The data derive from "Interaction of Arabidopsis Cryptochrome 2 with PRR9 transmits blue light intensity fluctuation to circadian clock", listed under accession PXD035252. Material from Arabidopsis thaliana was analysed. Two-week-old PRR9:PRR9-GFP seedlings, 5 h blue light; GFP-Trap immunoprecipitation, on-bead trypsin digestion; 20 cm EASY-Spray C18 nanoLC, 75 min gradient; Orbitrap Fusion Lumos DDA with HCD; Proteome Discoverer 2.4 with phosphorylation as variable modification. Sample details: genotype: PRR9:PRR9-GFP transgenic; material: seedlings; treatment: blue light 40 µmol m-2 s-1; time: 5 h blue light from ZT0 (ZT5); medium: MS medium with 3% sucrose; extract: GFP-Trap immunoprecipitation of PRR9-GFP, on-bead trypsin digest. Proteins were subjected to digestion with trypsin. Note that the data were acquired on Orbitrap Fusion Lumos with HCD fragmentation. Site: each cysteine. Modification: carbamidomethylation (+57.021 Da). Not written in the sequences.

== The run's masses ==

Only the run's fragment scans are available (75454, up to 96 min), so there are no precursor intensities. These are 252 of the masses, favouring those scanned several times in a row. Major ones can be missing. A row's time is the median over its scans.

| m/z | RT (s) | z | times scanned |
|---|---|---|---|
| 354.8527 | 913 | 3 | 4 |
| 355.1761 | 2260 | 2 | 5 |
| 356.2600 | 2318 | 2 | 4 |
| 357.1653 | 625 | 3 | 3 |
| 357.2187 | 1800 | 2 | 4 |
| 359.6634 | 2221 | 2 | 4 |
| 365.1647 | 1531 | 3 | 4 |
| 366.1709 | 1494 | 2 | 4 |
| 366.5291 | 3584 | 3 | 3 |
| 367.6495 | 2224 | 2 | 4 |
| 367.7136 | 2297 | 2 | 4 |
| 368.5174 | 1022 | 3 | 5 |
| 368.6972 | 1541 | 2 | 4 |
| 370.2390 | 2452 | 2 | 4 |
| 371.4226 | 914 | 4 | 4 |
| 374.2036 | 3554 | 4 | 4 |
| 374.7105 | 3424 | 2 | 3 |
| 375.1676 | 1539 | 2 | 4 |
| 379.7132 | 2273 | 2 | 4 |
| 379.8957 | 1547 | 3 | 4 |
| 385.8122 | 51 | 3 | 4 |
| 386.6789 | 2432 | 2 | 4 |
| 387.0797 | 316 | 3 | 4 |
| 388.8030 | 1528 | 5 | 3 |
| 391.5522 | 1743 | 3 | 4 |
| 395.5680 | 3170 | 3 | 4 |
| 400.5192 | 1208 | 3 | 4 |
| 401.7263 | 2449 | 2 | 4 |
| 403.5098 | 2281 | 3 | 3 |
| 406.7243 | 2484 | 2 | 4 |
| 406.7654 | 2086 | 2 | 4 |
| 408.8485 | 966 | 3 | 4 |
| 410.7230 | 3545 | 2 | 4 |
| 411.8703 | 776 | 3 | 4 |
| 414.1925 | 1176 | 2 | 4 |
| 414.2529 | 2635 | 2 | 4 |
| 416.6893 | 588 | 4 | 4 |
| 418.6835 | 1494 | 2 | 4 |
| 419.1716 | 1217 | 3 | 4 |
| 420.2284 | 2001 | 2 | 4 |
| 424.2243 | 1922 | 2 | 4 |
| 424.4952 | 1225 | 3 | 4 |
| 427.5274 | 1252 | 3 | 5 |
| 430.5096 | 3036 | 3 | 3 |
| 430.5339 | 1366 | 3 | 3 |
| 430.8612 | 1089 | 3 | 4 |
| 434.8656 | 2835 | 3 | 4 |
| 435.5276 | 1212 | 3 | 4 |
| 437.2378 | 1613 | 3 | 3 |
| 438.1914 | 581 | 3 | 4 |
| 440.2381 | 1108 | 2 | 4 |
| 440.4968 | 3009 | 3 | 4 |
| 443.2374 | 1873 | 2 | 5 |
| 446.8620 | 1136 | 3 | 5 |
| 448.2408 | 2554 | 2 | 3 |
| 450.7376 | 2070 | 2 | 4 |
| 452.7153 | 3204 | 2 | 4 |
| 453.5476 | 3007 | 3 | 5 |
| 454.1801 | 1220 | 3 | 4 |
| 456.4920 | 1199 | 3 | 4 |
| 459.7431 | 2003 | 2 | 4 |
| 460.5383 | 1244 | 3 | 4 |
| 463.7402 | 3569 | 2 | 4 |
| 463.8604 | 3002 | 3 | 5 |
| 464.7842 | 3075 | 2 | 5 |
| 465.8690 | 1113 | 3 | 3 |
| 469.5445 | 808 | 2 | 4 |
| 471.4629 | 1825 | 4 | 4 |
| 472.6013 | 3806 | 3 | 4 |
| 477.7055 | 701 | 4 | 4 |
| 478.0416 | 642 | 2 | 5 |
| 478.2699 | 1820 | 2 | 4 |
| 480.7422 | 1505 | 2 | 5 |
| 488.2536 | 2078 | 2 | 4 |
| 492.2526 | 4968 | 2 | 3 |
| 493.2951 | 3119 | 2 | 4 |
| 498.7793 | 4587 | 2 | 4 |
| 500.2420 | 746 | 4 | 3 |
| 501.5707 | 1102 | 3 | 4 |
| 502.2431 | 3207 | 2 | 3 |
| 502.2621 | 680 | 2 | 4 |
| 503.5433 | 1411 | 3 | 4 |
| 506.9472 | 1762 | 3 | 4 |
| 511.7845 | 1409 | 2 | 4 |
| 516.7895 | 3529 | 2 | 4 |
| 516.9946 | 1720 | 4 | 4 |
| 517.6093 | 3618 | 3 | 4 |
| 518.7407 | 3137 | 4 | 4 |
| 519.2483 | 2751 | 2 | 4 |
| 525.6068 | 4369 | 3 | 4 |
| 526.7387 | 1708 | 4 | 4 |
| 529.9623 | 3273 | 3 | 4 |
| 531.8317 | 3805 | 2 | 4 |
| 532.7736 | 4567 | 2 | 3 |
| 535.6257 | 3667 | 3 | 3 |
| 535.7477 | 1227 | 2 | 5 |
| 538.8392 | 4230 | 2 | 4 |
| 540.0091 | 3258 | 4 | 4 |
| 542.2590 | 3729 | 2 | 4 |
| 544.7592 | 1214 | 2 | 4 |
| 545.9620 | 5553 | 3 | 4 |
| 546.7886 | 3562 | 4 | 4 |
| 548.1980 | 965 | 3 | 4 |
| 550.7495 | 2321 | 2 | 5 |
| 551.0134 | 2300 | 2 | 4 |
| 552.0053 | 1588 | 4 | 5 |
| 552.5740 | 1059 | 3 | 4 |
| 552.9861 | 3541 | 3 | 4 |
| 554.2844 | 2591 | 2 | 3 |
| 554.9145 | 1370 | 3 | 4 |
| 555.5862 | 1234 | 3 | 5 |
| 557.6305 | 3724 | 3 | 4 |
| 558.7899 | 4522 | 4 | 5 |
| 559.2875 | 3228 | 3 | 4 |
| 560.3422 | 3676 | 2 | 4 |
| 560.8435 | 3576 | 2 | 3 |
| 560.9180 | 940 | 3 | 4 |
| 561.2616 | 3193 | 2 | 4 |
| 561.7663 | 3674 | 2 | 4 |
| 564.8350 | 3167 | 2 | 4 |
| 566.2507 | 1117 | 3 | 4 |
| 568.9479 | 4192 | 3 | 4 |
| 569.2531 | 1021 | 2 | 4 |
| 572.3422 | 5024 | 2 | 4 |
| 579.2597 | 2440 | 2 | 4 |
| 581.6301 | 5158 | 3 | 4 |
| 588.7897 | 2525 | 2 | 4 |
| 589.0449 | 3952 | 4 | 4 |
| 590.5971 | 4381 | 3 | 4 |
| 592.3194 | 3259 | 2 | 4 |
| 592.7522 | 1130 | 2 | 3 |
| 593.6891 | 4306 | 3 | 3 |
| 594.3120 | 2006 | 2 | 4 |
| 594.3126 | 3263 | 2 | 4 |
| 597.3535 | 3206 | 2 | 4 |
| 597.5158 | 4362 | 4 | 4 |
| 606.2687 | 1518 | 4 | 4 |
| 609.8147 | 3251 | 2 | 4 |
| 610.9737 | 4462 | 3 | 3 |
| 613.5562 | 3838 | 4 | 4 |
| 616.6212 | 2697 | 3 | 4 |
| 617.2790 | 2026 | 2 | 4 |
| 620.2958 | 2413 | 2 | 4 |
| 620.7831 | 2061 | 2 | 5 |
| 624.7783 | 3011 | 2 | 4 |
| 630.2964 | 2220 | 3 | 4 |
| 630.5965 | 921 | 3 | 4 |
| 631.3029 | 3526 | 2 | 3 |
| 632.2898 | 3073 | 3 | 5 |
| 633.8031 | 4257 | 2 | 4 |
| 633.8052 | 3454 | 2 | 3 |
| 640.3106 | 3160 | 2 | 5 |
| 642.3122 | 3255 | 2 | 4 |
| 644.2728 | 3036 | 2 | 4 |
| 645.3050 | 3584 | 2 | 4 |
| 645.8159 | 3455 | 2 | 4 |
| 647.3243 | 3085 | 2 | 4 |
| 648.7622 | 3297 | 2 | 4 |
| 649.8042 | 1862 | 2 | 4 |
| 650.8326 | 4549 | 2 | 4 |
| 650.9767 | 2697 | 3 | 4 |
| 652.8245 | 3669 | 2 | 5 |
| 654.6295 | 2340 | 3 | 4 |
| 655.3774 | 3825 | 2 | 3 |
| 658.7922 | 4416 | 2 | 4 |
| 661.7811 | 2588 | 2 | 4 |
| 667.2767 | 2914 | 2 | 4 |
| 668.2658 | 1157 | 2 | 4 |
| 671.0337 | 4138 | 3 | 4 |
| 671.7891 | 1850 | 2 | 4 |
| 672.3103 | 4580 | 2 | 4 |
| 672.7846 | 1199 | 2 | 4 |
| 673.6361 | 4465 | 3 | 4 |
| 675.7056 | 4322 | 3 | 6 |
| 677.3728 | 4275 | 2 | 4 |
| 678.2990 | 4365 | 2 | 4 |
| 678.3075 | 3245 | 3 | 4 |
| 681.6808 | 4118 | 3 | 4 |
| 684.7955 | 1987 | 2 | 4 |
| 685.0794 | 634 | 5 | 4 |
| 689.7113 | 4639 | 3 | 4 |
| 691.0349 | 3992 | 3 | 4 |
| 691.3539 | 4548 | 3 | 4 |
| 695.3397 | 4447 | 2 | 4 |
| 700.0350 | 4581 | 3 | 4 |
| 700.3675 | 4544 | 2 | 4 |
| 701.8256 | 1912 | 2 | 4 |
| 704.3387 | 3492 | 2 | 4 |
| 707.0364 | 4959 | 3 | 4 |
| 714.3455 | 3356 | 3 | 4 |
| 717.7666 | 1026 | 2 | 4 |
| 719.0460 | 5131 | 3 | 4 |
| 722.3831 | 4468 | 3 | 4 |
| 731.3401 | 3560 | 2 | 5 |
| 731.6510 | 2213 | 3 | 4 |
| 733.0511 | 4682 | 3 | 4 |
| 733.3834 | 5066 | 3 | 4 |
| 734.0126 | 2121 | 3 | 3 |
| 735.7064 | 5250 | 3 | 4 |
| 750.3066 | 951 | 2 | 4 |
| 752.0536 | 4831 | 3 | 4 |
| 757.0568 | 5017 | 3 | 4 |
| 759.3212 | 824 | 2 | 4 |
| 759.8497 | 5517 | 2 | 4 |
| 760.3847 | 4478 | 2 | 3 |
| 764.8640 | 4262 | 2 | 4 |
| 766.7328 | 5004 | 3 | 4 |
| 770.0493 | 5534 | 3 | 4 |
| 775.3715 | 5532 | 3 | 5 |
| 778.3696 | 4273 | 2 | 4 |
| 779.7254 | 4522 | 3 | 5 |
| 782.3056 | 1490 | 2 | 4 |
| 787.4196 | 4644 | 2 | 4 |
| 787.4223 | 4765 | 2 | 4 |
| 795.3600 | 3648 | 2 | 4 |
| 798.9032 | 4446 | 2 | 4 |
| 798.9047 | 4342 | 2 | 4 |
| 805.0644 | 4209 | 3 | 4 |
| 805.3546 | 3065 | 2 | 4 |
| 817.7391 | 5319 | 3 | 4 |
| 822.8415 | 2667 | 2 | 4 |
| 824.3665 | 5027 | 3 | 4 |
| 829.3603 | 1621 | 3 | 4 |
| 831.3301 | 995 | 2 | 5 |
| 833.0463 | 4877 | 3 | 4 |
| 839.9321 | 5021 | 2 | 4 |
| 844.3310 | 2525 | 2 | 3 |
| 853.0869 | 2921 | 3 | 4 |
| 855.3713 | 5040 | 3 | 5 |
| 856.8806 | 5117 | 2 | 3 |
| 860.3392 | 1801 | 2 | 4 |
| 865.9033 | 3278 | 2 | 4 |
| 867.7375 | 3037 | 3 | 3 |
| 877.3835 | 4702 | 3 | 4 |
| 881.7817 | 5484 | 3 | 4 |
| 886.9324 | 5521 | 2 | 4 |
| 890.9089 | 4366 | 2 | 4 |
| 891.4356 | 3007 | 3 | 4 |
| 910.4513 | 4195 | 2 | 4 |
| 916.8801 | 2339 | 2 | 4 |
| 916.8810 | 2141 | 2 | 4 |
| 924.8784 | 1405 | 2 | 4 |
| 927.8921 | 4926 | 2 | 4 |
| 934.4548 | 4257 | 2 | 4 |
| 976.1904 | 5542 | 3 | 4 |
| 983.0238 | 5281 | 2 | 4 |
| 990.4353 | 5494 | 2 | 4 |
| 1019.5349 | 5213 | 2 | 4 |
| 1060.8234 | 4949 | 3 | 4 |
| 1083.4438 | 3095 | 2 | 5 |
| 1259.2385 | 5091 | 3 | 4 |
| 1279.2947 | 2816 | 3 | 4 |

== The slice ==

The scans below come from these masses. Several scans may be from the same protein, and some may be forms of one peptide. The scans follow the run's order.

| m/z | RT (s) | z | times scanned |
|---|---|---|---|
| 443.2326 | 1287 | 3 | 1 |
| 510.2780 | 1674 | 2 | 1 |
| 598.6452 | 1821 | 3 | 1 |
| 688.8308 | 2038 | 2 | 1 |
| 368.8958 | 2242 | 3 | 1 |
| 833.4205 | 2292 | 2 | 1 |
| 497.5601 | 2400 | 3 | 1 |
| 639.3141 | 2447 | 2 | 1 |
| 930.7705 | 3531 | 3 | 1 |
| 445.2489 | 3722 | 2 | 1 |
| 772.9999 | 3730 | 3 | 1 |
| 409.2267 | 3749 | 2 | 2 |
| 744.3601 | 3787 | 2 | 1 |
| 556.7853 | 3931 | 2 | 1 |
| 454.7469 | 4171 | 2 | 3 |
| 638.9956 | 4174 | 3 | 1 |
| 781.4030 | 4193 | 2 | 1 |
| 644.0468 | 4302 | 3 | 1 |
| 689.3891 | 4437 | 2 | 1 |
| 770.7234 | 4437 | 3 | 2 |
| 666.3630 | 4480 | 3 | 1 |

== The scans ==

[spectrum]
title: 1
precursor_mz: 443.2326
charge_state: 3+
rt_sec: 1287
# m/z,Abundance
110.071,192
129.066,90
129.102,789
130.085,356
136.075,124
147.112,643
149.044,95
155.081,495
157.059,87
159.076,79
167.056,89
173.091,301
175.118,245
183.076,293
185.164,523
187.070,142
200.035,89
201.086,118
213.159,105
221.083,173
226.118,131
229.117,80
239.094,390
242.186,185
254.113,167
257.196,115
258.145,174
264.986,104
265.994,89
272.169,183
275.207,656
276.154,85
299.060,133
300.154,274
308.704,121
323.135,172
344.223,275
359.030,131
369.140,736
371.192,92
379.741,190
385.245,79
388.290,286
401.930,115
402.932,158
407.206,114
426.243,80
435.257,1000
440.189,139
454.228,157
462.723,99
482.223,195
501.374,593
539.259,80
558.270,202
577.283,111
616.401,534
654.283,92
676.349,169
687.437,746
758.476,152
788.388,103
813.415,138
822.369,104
Possible identities:
1) LVSSQHVDSVEK, 0.99
From: Glutathione gamma-glutamylcysteinyltransferase 1 (PCS1, Q9S7Z3)
Explained peaks:
| m/z | ion |
|---|---|
| 110.071 | immonium H |
| 129.102 | y(1)-H2O |
| 130.085 | y(1)-NH3 |
| 147.112 | y(1) |
| 185.164 | a(2) |
| 213.159 | b(2) |
| 258.145 | y(2)-H2O |
| 276.154 | y(2) |
| 407.206 | y(7)++ |
| 462.723 | y(8)-NH3++ |
| 558.270 | y(10)++ |
| 577.283 | y(5) |
| 676.349 | y(6) |
| 813.415 | y(7) |

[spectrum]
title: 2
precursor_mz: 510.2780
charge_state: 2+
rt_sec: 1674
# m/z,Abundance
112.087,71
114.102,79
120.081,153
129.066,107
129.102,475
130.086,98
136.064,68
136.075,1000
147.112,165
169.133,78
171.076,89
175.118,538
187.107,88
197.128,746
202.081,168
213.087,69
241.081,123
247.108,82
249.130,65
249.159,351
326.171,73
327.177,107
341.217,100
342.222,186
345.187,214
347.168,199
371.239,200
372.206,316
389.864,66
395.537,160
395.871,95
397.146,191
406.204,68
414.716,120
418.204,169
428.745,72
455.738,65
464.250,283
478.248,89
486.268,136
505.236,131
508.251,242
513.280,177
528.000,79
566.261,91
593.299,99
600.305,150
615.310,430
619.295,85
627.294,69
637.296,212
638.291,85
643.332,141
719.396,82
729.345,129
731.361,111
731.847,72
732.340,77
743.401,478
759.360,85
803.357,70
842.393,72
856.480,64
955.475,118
Possible identities:
1) YLKEDVPR, 0.99
From: Glutathione gamma-glutamylcysteinyltransferase 1 (PCS1, Q9S7Z3) (or a close relative)
Explained peaks:
| m/z | ion |
|---|---|
| 112.087 | immonium R-NH3 |
| 136.075 | immonium Y |
| 175.118 | y(1) |
| 249.159 | a(2) |
| 371.239 | y(3) |
| 372.206 | y(6)++ |
| 414.716 | b(7)-NH3++ |
| 428.745 | y(7)++ |
| 486.268 | y(4) |
| 615.310 | y(5) |
| 731.361 | b(6)-NH3 |
| 743.401 | y(6) |
| 856.480 | y(7) |

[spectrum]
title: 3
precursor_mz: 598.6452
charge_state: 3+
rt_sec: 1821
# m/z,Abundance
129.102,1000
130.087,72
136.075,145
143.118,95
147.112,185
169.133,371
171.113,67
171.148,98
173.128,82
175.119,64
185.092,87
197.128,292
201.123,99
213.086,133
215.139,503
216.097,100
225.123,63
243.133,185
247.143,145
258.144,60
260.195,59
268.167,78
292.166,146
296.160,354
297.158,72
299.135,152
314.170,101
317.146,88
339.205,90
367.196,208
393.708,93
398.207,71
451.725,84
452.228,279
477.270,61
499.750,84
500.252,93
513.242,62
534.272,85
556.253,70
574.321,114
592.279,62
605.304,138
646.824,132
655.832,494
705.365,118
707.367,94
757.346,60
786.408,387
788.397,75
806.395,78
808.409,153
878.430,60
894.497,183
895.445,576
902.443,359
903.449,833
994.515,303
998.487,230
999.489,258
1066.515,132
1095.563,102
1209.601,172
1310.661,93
Possible identities:
1) ELAAVTGGTVSTNSGSSKK, 0.99
From: AT-hook motif nuclear-localized protein 14 (AHL14, A1L4X7)
Explained peaks:
| m/z | ion |
|---|---|
| 129.102 | y(1)-H2O |
| 130.087 | y(1)-NH3 |
| 147.112 | y(1) |
| 215.139 | a(2) |
| 216.097 | internal TGG |
| 225.123 | b(2)-H2O |
| 243.133 | b(2) |
| 258.144 | internal VTG |
| 296.160 | b(3)-H2O |
| 314.170 | b(3) |
| 317.146 | internal TGGT |
| 367.196 | b(4)-H2O |
| 605.304 | y(13)++ |
| 646.824 | y(14)-H2O++ |
| 655.832 | y(14)++ |
| 705.365 | y(15)++ |
| 707.367 | y(7) |
| 808.409 | y(8) |
| 895.445 | y(9) |
| 994.515 | y(10) |
| 1095.563 | y(11) |
| 1209.601 | y(13) |
| 1310.661 | y(14) |

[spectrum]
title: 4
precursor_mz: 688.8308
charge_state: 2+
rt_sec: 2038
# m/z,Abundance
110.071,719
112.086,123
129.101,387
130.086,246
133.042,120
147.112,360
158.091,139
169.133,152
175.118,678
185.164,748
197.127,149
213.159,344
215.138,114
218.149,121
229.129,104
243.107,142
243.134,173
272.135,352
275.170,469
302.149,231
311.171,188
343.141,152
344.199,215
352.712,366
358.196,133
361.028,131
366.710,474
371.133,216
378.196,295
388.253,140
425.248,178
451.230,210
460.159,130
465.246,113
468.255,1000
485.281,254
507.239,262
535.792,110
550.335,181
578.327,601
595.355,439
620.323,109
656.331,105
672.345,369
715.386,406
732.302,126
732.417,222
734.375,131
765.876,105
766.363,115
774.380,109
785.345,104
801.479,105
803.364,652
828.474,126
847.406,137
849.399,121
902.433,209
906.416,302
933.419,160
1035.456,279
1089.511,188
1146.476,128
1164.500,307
Possible identities:
1) VLEEGDNIESSGK, 0.99
From: Protein IQ-DOMAIN 28 (IQD28, Q8GZ87)
Explained peaks:
| m/z | ion |
|---|---|
| 129.101 | y(1)-H2O |
| 130.086 | y(1)-NH3 |
| 147.112 | y(1) |
| 185.164 | a(2) |
| 213.159 | b(2) |
| 302.149 | y(6)-NH3++ |
| 378.196 | y(4) |
| 507.239 | y(5) |
| 620.323 | y(6) |
| 734.375 | y(7) |
| 849.399 | y(8) |
| 906.416 | y(9) |
| 1035.456 | y(10) |
| 1146.476 | y(11)-H2O |
| 1164.500 | y(11) |

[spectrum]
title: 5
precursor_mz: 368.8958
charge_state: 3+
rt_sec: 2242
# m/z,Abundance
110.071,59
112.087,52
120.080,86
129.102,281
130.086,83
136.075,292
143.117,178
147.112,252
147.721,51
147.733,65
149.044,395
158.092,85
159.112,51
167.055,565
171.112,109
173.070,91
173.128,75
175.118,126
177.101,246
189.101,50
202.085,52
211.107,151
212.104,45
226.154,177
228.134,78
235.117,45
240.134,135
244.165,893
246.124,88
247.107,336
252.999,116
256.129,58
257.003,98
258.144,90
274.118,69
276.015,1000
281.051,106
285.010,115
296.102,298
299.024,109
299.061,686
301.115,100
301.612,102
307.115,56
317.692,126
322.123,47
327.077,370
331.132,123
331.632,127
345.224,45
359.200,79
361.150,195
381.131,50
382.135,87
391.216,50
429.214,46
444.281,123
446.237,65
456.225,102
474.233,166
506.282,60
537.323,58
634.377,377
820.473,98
Possible identities:
1) LGISVPHRPK via the M+1 peak, 0.99
From: Protein FAR1-RELATED SEQUENCE 7 (FRS7, Q9M8J3)
Explained peaks:
| m/z | ion |
|---|---|
| 110.071 | immonium H |
| 112.087 | immonium R-NH3 |
| 129.102 | y(1)-H2O |
| 130.086 | y(1)-NH3 |
| 143.117 | a(2) |
| 147.112 | y(1) |
| 171.112 | b(2) |
| 226.154 | y(2)-H2O |
| 240.134 | internal GIS-H2O |
| 244.165 | y(2) |
| 258.144 | internal GIS |
| 317.692 | y(5)++ |
| 391.216 | internal PHR |
| 537.323 | y(4) |
| 634.377 | y(5) |
| 820.473 | y(7) |

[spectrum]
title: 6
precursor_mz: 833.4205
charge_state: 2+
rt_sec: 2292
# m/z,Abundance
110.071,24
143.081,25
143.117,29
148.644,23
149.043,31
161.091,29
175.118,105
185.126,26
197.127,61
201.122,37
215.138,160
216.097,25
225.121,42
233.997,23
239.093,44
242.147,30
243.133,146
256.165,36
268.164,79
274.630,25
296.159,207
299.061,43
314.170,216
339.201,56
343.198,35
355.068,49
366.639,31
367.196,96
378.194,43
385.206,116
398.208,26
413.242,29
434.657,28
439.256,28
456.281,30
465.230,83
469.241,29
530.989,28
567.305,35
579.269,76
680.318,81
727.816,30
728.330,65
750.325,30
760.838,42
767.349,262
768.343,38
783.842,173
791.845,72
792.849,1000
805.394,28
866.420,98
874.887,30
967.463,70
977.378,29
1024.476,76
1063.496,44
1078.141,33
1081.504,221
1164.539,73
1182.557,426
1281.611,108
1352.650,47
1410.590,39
Compared with scan 3, the neutral mass is about 128.09 Da lighter. Shared peaks include scan 3's b(2) and b(3). Moved by the same mass: scan 3's y(7) to 579.269 (y(6) here), y(8) to 680.318 (y(7) here), y(9) to 767.349 (y(8) here), y(10) to 866.420 (y(9) here), y(11) to 967.463 (y(10) here).
Possible identities:
1) ELAAVTGGTVSTNSGSSK, 0.99
From: AT-hook motif nuclear-localized protein 14 (AHL14, A1L4X7)
Explained peaks:
| m/z | ion |
|---|---|
| 143.081 | internal AA |
| 185.126 | internal LA |
| 201.122 | internal VT |
| 215.138 | a(2) |
| 216.097 | internal TN |
| 225.121 | b(2)-H2O |
| 242.147 | internal AAV |
| 243.133 | b(2) |
| 256.165 | internal LAA |
| 296.159 | b(3)-H2O |
| 314.170 | b(3) |
| 343.198 | internal AAVT |
| 367.196 | b(4)-H2O |
| 378.194 | y(4) |
| 385.206 | b(4) |
| 465.230 | y(5) |
| 567.305 | b(6)-H2O |
| 579.269 | y(6) |
| 680.318 | y(7) |
| 750.325 | y(8)-NH3 |
| 767.349 | y(8) |
| 866.420 | y(9) |
| 967.463 | y(10) |
| 1024.476 | y(11) |
| 1063.496 | y(12)-H2O |
| 1081.504 | y(12) |
| 1164.539 | y(13)-H2O |
| 1182.557 | y(13) |
| 1281.611 | y(14) |
| 1352.650 | y(15) |

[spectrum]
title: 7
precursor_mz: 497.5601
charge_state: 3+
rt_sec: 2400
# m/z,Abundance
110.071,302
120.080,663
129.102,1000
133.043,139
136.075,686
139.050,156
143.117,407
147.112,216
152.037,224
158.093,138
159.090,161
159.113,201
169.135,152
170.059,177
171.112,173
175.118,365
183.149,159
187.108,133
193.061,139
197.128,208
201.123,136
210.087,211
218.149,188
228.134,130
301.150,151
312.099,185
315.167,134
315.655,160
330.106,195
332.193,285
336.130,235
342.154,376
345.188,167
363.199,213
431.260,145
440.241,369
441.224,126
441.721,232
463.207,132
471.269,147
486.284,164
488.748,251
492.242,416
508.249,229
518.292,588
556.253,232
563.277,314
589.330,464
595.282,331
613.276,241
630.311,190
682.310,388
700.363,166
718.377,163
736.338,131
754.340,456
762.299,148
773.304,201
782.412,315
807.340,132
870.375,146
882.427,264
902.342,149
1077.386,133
Possible identities:
1) GFHVDGCEASVNAK, 0.99
From: Probable xyloglucan endotransglucosylase/hydrolase protein 5 (XTH5, Q9XIW1)
Explained peaks:
| m/z | ion |
|---|---|
| 110.071 | immonium H |
| 120.080 | immonium F |
| 129.102 | y(1)-H2O |
| 133.043 | immonium C(cam) |
| 147.112 | y(1) |
| 201.123 | y(2)-NH3 |
| 218.149 | y(2) |
| 301.150 | internal SVN |
| 315.167 | y(3)-NH3 |
| 332.193 | y(3) |
| 342.154 | b(3) |
| 431.260 | y(4) |
| 441.224 | b(4) |
| 518.292 | y(5) |
| 556.253 | b(5) |
| 589.330 | y(6) |
| 613.276 | b(6) |
| 700.363 | y(7)-H2O |
| 718.377 | y(7) |
| 773.304 | b(7) |
| 902.342 | b(8) |

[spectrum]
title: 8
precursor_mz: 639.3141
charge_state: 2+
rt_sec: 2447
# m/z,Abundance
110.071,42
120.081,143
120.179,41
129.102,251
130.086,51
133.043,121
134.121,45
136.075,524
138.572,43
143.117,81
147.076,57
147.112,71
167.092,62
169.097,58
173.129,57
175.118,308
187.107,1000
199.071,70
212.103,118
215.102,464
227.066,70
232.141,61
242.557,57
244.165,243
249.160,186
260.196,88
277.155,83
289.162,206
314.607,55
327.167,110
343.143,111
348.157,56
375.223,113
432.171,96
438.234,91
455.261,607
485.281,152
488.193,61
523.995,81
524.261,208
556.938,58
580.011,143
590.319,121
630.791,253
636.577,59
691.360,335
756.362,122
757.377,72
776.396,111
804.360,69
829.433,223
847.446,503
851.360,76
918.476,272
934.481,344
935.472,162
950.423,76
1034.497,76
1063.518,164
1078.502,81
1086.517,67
Possible identities:
1) DVESGVTSQDLK, 0.99
From: Protein FAR1-RELATED SEQUENCE 7 (FRS7, Q9M8J3)
Explained peaks:
| m/z | ion |
|---|---|
| 129.102 | y(1)-H2O |
| 130.086 | y(1)-NH3 |
| 147.112 | y(1) |
| 187.107 | a(2) |
| 215.102 | b(2) |
| 260.196 | y(2) |
| 375.223 | y(3) |
| 432.171 | internal TSQD |
| 488.193 | b(5) |
| 590.319 | y(5) |
| 630.791 | precursor-NH3++ |
| 691.360 | y(6) |
| 829.433 | y(8)-H2O |
| 847.446 | y(8) |
| 934.481 | y(9) |
| 1063.518 | y(10) |

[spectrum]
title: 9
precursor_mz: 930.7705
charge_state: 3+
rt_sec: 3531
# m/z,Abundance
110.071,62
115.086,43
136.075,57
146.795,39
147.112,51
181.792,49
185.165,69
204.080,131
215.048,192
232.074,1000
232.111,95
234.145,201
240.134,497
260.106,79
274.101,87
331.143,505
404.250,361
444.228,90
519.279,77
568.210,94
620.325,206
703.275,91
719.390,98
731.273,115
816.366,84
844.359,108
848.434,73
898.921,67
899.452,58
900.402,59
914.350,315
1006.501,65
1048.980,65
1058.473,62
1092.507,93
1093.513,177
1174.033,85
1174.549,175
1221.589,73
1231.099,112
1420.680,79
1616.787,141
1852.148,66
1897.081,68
Possible identities:
1) ACVLYSDNNHPVAQQSSAEVTDGLSK, 0.99
From: Mitogen-activated protein kinase 16 (MPK16, Q8W4J2)
Explained peaks:
| m/z | ion |
|---|---|
| 110.071 | immonium H |
| 136.075 | immonium Y |
| 147.112 | y(1) |
| 204.080 | a(2) |
| 232.074 | b(2) |
| 232.111 | internal CV-CO |
| 234.145 | y(2) |
| 260.106 | internal CV |
| 274.101 | internal TDG |
| 331.143 | b(3) |
| 404.250 | y(4) |
| 444.228 | b(4) |
| 519.279 | y(5) |
| 620.325 | y(6) |
| 719.390 | y(7) |
| 848.434 | y(8) |
| 1006.501 | y(10) |
| 1048.980 | y(20)++ |
| 1092.507 | y(21)++ |
| 1174.033 | y(22)++ |
| 1221.589 | y(12) |
| 1420.680 | y(14) |
| 1616.787 | y(16) |

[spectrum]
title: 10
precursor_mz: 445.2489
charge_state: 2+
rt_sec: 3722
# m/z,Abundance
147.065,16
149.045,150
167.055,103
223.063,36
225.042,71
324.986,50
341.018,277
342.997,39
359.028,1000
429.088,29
Possible identities:
1) SINVPFGR, 0.40
From: Probable xyloglucan endotransglucosylase/hydrolase protein 5 (XTH5, Q9XIW1), if the peptide is right
Explained peaks: -

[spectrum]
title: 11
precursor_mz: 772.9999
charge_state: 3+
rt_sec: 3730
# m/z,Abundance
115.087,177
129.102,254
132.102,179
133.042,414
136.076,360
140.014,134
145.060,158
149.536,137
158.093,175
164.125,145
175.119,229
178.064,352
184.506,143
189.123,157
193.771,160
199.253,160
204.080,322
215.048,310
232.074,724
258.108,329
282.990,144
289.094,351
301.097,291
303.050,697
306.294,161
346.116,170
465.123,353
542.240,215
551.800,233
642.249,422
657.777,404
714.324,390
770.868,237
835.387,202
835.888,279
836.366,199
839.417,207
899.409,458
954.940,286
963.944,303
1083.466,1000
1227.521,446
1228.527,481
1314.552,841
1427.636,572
Possible identities:
1) ACCQGAEILSGSPSKEFCCR, 0.99
From: Glutathione gamma-glutamylcysteinyltransferase 1 (PCS1, Q9S7Z3)
Explained peaks:
| m/z | ion |
|---|---|
| 133.042 | immonium C(cam) |
| 145.060 | internal SG |
| 158.093 | y(1)-NH3 |
| 175.119 | y(1) |
| 204.080 | a(2) |
| 232.074 | b(2) |
| 258.108 | internal GAE |
| 289.094 | internal CQ |
| 346.116 | internal CQG |
| 542.240 | y(8)++ |
| 642.249 | y(4) |
| 657.777 | y(11)++ |
| 714.324 | y(12)++ |
| 770.868 | y(13)++ |
| 835.387 | y(14)++ |
| 835.888 | y(14)++ 13C |
| 899.409 | y(16)++ |
| 954.940 | y(17)-NH3++ |
| 1083.466 | y(8) |
| 1227.521 | y(10) |
| 1228.527 | y(10) 13C |
| 1314.552 | y(11) |
| 1427.636 | y(12) |

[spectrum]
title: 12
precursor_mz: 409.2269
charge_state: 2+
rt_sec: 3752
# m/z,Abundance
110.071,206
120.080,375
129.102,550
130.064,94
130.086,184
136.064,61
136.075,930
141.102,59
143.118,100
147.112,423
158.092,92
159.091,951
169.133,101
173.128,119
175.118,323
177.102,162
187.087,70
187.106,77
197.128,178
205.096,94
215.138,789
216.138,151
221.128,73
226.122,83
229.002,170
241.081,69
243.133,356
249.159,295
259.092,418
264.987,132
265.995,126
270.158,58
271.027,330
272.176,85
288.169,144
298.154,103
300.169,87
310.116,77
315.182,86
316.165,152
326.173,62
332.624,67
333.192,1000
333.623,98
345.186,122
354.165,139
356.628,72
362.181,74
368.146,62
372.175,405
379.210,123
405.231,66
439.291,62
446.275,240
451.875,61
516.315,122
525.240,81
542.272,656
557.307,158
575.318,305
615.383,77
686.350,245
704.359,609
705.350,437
Possible identities:
1) LEELASR, 0.75
From: Probable calcium-binding protein CML36 (CML36, Q9SS31) (or a close relative), if the peptide is right
Explained peaks:
| m/z | ion |
|---|---|
| 158.092 | y(1)-NH3 |
| 175.118 | y(1) |
| 215.138 | a(2) |
| 243.133 | b(2) |
| 315.182 | y(3)-H2O |
| 316.165 | y(3)-NH3 |
| 333.192 | y(3) |
| 354.165 | b(3)-H2O |
| 372.175 | b(3) |
| 446.275 | y(4) |
| 557.307 | y(5)-H2O |
| 575.318 | y(5) |
| 686.350 | y(6)-H2O |
| 704.359 | y(6) |

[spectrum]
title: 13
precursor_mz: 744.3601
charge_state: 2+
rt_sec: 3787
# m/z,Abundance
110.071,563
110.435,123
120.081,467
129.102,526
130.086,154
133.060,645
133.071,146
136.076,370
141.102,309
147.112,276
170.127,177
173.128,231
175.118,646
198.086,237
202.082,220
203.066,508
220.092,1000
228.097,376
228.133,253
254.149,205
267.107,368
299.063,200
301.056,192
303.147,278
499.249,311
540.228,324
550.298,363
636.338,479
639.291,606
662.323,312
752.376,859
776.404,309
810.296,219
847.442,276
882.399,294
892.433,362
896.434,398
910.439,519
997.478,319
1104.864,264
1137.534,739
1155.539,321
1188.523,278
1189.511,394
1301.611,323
Possible identities:
1) HELCVLSASGTISN, 0.99
From: AT-hook motif nuclear-localized protein 14 (AHL14, A1L4X7)
Explained peaks:
| m/z | ion |
|---|---|
| 110.071 | immonium H |
| 133.060 | y(1) |
| 202.082 | y(2)-H2O |
| 203.066 | y(2)-NH3 |
| 220.092 | y(2) |
| 267.107 | b(2) |
| 499.249 | b(9)++ |
| 540.228 | b(4) |
| 639.291 | b(5) |
| 752.376 | b(6) |
| 892.433 | b(8)-H2O |
| 910.439 | b(8) |
| 997.478 | b(9) |
| 1137.534 | b(11)-H2O |
| 1155.539 | b(11) |

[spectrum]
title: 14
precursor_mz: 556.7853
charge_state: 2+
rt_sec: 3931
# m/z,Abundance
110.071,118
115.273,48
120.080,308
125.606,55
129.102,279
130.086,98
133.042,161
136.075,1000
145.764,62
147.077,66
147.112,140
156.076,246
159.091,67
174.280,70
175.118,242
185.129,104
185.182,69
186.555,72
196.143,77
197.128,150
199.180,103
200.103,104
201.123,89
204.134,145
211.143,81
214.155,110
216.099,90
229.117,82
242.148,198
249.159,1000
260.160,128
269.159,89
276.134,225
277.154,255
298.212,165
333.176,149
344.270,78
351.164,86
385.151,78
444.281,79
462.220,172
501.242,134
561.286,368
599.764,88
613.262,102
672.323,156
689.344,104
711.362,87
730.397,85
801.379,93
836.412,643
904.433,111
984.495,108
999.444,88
Possible identities:
1) YIFQVEEGK, 0.99
From: Long chain acyl-CoA synthetase 4 (LACS4, Q9T0A0)
Explained peaks:
| m/z | ion |
|---|---|
| 120.080 | immonium F |
| 129.102 | y(1)-H2O |
| 130.086 | y(1)-NH3 |
| 136.075 | immonium Y |
| 147.112 | y(1) |
| 201.123 | internal VE-CO |
| 204.134 | y(2) |
| 229.117 | internal VE |
| 249.159 | a(2) |
| 276.134 | internal FQ |
| 277.154 | b(2) |
| 333.176 | y(3) |
| 462.220 | y(4) |
| 561.286 | y(5) |
| 672.323 | y(6)-NH3 |
| 689.344 | y(6) |
| 836.412 | y(7) |

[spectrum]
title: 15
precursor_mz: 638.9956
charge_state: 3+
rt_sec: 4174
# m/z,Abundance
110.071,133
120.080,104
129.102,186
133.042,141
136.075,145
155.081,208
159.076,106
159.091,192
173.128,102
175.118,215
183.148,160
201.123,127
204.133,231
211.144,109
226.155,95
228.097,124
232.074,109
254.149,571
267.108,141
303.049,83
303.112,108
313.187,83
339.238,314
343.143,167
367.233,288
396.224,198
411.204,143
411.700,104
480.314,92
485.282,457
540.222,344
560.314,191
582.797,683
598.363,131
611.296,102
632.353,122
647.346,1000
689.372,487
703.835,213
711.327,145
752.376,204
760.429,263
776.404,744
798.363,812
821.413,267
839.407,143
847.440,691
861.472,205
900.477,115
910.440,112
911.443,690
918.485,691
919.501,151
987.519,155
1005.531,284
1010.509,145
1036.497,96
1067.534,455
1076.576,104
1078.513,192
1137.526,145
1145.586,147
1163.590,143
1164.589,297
Against scan 13, this peptide measures about 427.26 Da heavier. Shared peaks include scan 13's b(2), b(4), b(6) and b(8). Shifted by that mass: that scan's y(1) to 560.314 (y(5) here), y(2) to 647.346 (y(6) here).
Possible identities:
1) HELCVLSASGTISNASLR, 0.99
From: AT-hook motif nuclear-localized protein 14 (AHL14, A1L4X7)
Explained peaks:
| m/z | ion |
|---|---|
| 110.071 | immonium H |
| 133.042 | immonium C(cam) |
| 175.118 | y(1) |
| 267.108 | b(2) |
| 411.204 | b(7)-H2O++ |
| 540.222 | b(4) |
| 560.314 | y(5) |
| 647.346 | y(6) |
| 752.376 | b(6) |
| 760.429 | y(7) |
| 839.407 | b(7) |
| 861.472 | y(8) |
| 900.477 | y(9)-H2O |
| 910.440 | b(8) |
| 987.519 | y(10)-H2O |
| 1005.531 | y(10) |
| 1036.497 | b(10)-H2O |
| 1076.576 | y(11) |
| 1137.526 | b(11)-H2O |
| 1145.586 | y(12)-H2O |
| 1163.590 | y(12) |

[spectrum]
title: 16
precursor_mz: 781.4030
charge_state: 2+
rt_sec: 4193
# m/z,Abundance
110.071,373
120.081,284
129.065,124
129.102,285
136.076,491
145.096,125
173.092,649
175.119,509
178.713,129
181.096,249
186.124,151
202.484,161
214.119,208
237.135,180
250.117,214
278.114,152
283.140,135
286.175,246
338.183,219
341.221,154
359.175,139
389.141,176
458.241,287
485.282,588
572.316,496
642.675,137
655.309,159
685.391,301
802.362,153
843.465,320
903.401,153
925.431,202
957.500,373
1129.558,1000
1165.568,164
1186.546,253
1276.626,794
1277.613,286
Possible identities:
1) TAIFGDNGTISPGGVR, 0.99
From: Serine hydroxymethyltransferase 7 (SHM7, Q84WV0)
Explained peaks:
| m/z | ion |
|---|---|
| 120.081 | immonium F |
| 145.096 | a(2) |
| 173.092 | b(2) |
| 175.119 | y(1) |
| 214.119 | internal GGV |
| 286.175 | b(3) |
| 485.282 | y(5) |
| 572.316 | y(6) |
| 685.391 | y(7) |
| 843.465 | y(9) |
| 957.500 | y(10) |
| 1129.558 | y(12) |
| 1276.626 | y(13) |

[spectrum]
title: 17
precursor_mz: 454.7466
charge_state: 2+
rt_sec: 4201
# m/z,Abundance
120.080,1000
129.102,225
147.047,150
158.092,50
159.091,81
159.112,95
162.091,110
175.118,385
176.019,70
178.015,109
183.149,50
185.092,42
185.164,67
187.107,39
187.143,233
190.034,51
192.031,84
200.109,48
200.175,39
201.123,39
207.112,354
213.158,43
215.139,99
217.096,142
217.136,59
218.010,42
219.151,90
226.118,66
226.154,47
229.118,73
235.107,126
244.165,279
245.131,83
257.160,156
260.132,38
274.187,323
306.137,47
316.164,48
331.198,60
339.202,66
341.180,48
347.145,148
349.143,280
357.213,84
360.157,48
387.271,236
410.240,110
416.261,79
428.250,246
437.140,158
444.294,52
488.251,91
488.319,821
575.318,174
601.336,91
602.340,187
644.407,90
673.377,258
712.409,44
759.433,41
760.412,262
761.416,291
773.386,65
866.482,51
Possible identities:
1) FSAWQIR via the M+1 peak, 0.99
From: Protein FAR1-RELATED SEQUENCE 7 (FRS7, Q9M8J3)
Explained peaks:
| m/z | ion |
|---|---|
| 120.080 | immonium F |
| 158.092 | y(1)-NH3 |
| 159.091 | immonium W |
| 175.118 | y(1) |
| 207.112 | a(2) |
| 217.096 | b(2)-H2O |
| 235.107 | b(2) |
| 416.261 | y(3) |
| 602.340 | y(4) |
| 673.377 | y(5) |
| 760.412 | y(6) |
| 761.416 | y(6) 13C |

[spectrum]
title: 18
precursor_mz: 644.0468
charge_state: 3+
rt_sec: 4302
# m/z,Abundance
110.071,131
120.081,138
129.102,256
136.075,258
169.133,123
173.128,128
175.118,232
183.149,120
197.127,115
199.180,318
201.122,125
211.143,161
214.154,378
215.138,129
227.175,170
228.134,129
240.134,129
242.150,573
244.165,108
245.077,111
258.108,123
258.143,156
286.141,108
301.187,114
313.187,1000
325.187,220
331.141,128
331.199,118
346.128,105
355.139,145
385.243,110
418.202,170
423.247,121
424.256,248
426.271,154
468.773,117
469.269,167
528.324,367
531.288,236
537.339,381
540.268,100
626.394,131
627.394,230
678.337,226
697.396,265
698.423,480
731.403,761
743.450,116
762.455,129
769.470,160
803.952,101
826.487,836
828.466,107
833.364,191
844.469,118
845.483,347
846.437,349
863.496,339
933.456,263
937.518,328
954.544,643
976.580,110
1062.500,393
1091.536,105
Possible identities:
1) IPINVPQTIQGAAVARPGK, 0.99
From: Mitogen-activated protein kinase 16 (MPK16, Q8W4J2)
Explained peaks:
| m/z | ion |
|---|---|
| 129.102 | y(1)-H2O |
| 183.149 | a(2) |
| 211.143 | b(2) |
| 242.150 | internal AAV |
| 301.187 | y(3) |
| 313.187 | internal AAVA |
| 325.187 | internal PIN |
| 424.256 | internal PINV |
| 528.324 | y(5) |
| 537.339 | b(5) |
| 627.394 | y(6) |
| 697.396 | y(14)++ |
| 698.423 | y(7) |
| 762.455 | b(7) |
| 769.470 | y(8) |
| 803.952 | y(16)++ |
| 826.487 | y(9) |
| 845.483 | b(8)-H2O |
| 863.496 | b(8) |
| 937.518 | y(10)-NH3 |
| 954.544 | y(10) |
| 976.580 | b(9) |

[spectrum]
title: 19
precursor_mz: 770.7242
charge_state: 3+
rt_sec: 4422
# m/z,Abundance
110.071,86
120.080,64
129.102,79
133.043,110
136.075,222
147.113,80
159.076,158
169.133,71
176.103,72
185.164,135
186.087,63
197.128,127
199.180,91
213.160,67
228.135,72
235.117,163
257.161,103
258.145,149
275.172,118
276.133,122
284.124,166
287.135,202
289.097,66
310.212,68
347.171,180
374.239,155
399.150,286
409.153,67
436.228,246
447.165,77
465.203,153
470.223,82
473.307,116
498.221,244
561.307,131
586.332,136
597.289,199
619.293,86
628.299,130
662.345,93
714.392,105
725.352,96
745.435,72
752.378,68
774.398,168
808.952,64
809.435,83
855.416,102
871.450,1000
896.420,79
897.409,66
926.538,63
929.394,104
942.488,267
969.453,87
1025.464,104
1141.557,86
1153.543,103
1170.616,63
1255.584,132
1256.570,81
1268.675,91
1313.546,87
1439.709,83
Possible identities:
1) TGQCFTPHIVNIAPGEDVVQK, 0.99
From: AT-hook motif nuclear-localized protein 14 (AHL14, A1L4X7)
Explained peaks:
| m/z | ion |
|---|---|
| 110.071 | immonium H |
| 120.080 | immonium F |
| 129.102 | y(1)-H2O |
| 133.043 | immonium C(cam) |
| 147.113 | y(1) |
| 159.076 | b(2) |
| 185.164 | internal IV-CO |
| 186.087 | internal GQ |
| 213.160 | internal IV |
| 228.135 | internal NI |
| 235.117 | internal PH |
| 257.161 | y(2)-H2O |
| 258.145 | y(2)-NH3 |
| 275.172 | y(2) |
| 284.124 | internal PGE |
| 287.135 | b(3) |
| 289.097 | internal QC |
| 374.239 | y(3) |
| 399.150 | internal PGED |
| 409.153 | internal CFT |
| 436.228 | y(8)++ |
| 447.165 | b(4) |
| 465.203 | b(8)++ |
| 473.307 | y(4) |
| 498.221 | internal PGEDV |
| 597.289 | internal PGEDVV |
| 619.293 | b(11)-H2O++ |
| 628.299 | b(11)++ |
| 774.398 | y(7) |
| 871.450 | y(8) |
| 929.394 | b(8) |
| 942.488 | y(9) |
| 1255.584 | b(11) |
| 1268.675 | y(12) |
| 1439.709 | b(13) |

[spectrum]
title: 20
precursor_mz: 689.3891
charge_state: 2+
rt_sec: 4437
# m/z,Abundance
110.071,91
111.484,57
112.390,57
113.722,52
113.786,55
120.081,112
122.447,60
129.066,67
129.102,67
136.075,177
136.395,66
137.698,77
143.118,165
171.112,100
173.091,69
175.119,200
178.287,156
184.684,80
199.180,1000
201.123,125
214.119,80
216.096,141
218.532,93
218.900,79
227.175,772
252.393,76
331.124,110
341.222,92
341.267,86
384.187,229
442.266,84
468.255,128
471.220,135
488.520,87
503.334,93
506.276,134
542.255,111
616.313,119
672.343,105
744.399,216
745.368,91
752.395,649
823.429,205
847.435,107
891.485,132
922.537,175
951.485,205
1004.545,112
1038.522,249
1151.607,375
Possible identities:
1) IILSGAAPLASHVE, 0.99
From: Long chain acyl-CoA synthetase 4 (LACS4, Q9T0A0)
Explained peaks:
| m/z | ion |
|---|---|
| 110.071 | immonium H |
| 129.066 | internal GA |
| 199.180 | a(2) |
| 201.123 | internal LS |
| 216.096 | internal SGA |
| 227.175 | b(2) |
| 384.187 | y(3) |
| 471.220 | y(4) |
| 542.255 | y(5) |
| 752.395 | y(7) |
| 823.429 | y(8) |
| 951.485 | y(10) |
| 1038.522 | y(11) |
| 1151.607 | y(12) |

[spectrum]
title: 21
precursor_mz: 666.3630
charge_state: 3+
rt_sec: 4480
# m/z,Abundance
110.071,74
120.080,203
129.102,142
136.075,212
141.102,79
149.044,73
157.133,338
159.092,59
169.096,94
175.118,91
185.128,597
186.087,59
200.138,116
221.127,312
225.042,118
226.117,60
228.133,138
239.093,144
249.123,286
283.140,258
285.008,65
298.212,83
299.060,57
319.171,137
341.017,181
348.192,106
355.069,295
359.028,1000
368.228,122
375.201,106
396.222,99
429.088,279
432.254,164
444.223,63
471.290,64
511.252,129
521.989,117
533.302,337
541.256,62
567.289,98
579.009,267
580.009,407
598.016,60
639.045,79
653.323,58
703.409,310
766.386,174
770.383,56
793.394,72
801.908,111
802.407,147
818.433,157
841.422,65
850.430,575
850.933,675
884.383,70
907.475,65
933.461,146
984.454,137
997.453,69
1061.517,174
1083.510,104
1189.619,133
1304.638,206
Possible identities:
1) ALLPANIDKQDDGLTLSGR, 0.99
From: Protein IQ-DOMAIN 28 (IQD28, Q8GZ87)
Explained peaks:
| m/z | ion |
|---|---|
| 157.133 | a(2) |
| 175.118 | y(1) |
| 185.128 | b(2) |
| 283.140 | internal PAN |
| 298.212 | b(3) |
| 319.171 | y(3) |
| 396.222 | internal LPAN |
| 432.254 | y(4) |
| 511.252 | internal PANID |
| 533.302 | y(5) |
| 567.289 | y(16)+++ |
| 703.409 | y(7) |
| 766.386 | y(14)++ |
| 793.394 | y(15)-NH3++ |
| 801.908 | y(15)++ |
| 802.407 | y(15)++ 13C |
| 818.433 | y(8) |
| 841.422 | y(16)-H2O++ |
| 850.430 | y(16)++ |
| 850.933 | y(16)++ 13C |
| 933.461 | y(9) |
| 1061.517 | y(10) |
| 1189.619 | y(11) |
| 1304.638 | y(12) |

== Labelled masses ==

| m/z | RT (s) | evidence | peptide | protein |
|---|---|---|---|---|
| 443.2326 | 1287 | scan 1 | LVSSQHVDSVEK | PCS1 |
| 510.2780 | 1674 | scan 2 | YLKEDVPR | PCS1 (or a close relative) |
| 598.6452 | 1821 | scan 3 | ELAAVTGGTVSTNSGSSKK | AHL14 |
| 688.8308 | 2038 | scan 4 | VLEEGDNIESSGK | IQD28 |
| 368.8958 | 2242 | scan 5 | LGISVPHRPK via the M+1 peak | FRS7 |
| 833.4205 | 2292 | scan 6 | ELAAVTGGTVSTNSGSSK | AHL14 |
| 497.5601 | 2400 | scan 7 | GFHVDGCEASVNAK | XTH5 |
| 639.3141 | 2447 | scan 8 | DVESGVTSQDLK | FRS7 |
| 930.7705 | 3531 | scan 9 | ACVLYSDNNHPVAQQSSAEVTDGLSK | MPK16 |
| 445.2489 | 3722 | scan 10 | SINVPFGR (only a guess) | XTH5, if the peptide is right |
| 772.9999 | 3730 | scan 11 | ACCQGAEILSGSPSKEFCCR | PCS1 |
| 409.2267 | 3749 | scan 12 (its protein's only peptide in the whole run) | LEELASR (uncertain) | CML36 (or a close relative), if the peptide is right (rests on one peptide) |
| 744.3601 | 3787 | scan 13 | HELCVLSASGTISN | AHL14 |
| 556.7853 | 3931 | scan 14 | YIFQVEEGK | LACS4 |
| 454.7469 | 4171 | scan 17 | FSAWQIR via the M+1 peak | FRS7 |
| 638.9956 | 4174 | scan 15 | HELCVLSASGTISNASLR | AHL14 |
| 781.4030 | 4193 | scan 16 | TAIFGDNGTISPGGVR | SHM7 |
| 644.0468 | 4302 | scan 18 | IPINVPQTIQGAAVARPGK | MPK16 |
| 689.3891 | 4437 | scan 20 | IILSGAAPLASHVE | LACS4 |
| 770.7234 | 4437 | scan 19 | TGQCFTPHIVNIAPGEDVVQK | AHL14 |
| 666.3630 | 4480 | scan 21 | ALLPANIDKQDDGLTLSGR | IQD28 |

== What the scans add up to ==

- Scans 1, 2 and 11: 3 peptides of Glutathione gamma-glutamylcysteinyltransferase 1 (PCS1, Q9S7Z3). These scans cover residues 242-261 and 341-360 of its 485 residues. 1 of the peptides could also come from a close relative.
- Scans 3, 6, 13, 15 and 19: 5 peptides of AT-hook motif nuclear-localized protein 14 (AHL14, A1L4X7). These scans cover residues 140-158, 167-187 and 197-214 of its 411 residues.
- Scans 4 and 21: 2 peptides of Protein IQ-DOMAIN 28 (IQD28, Q8GZ87). These scans cover residues 445-457 and 554-572 of its 664 residues.
- Scans 5, 8 and 17: 3 peptides of Protein FAR1-RELATED SEQUENCE 7 (FRS7, Q9M8J3). These scans cover residues 141-150, 461-467 and 710-721 of its 764 residues.
- Scans 9 and 18: 2 peptides of Mitogen-activated protein kinase 16 (MPK16, Q8W4J2). These scans cover residues 416-441 and 463-481 of its 567 residues.
- Scans 14 and 20: 2 peptides of Long chain acyl-CoA synthetase 4 (LACS4, Q9T0A0). These scans cover residues 7-15 and 390-403 of its 666 residues.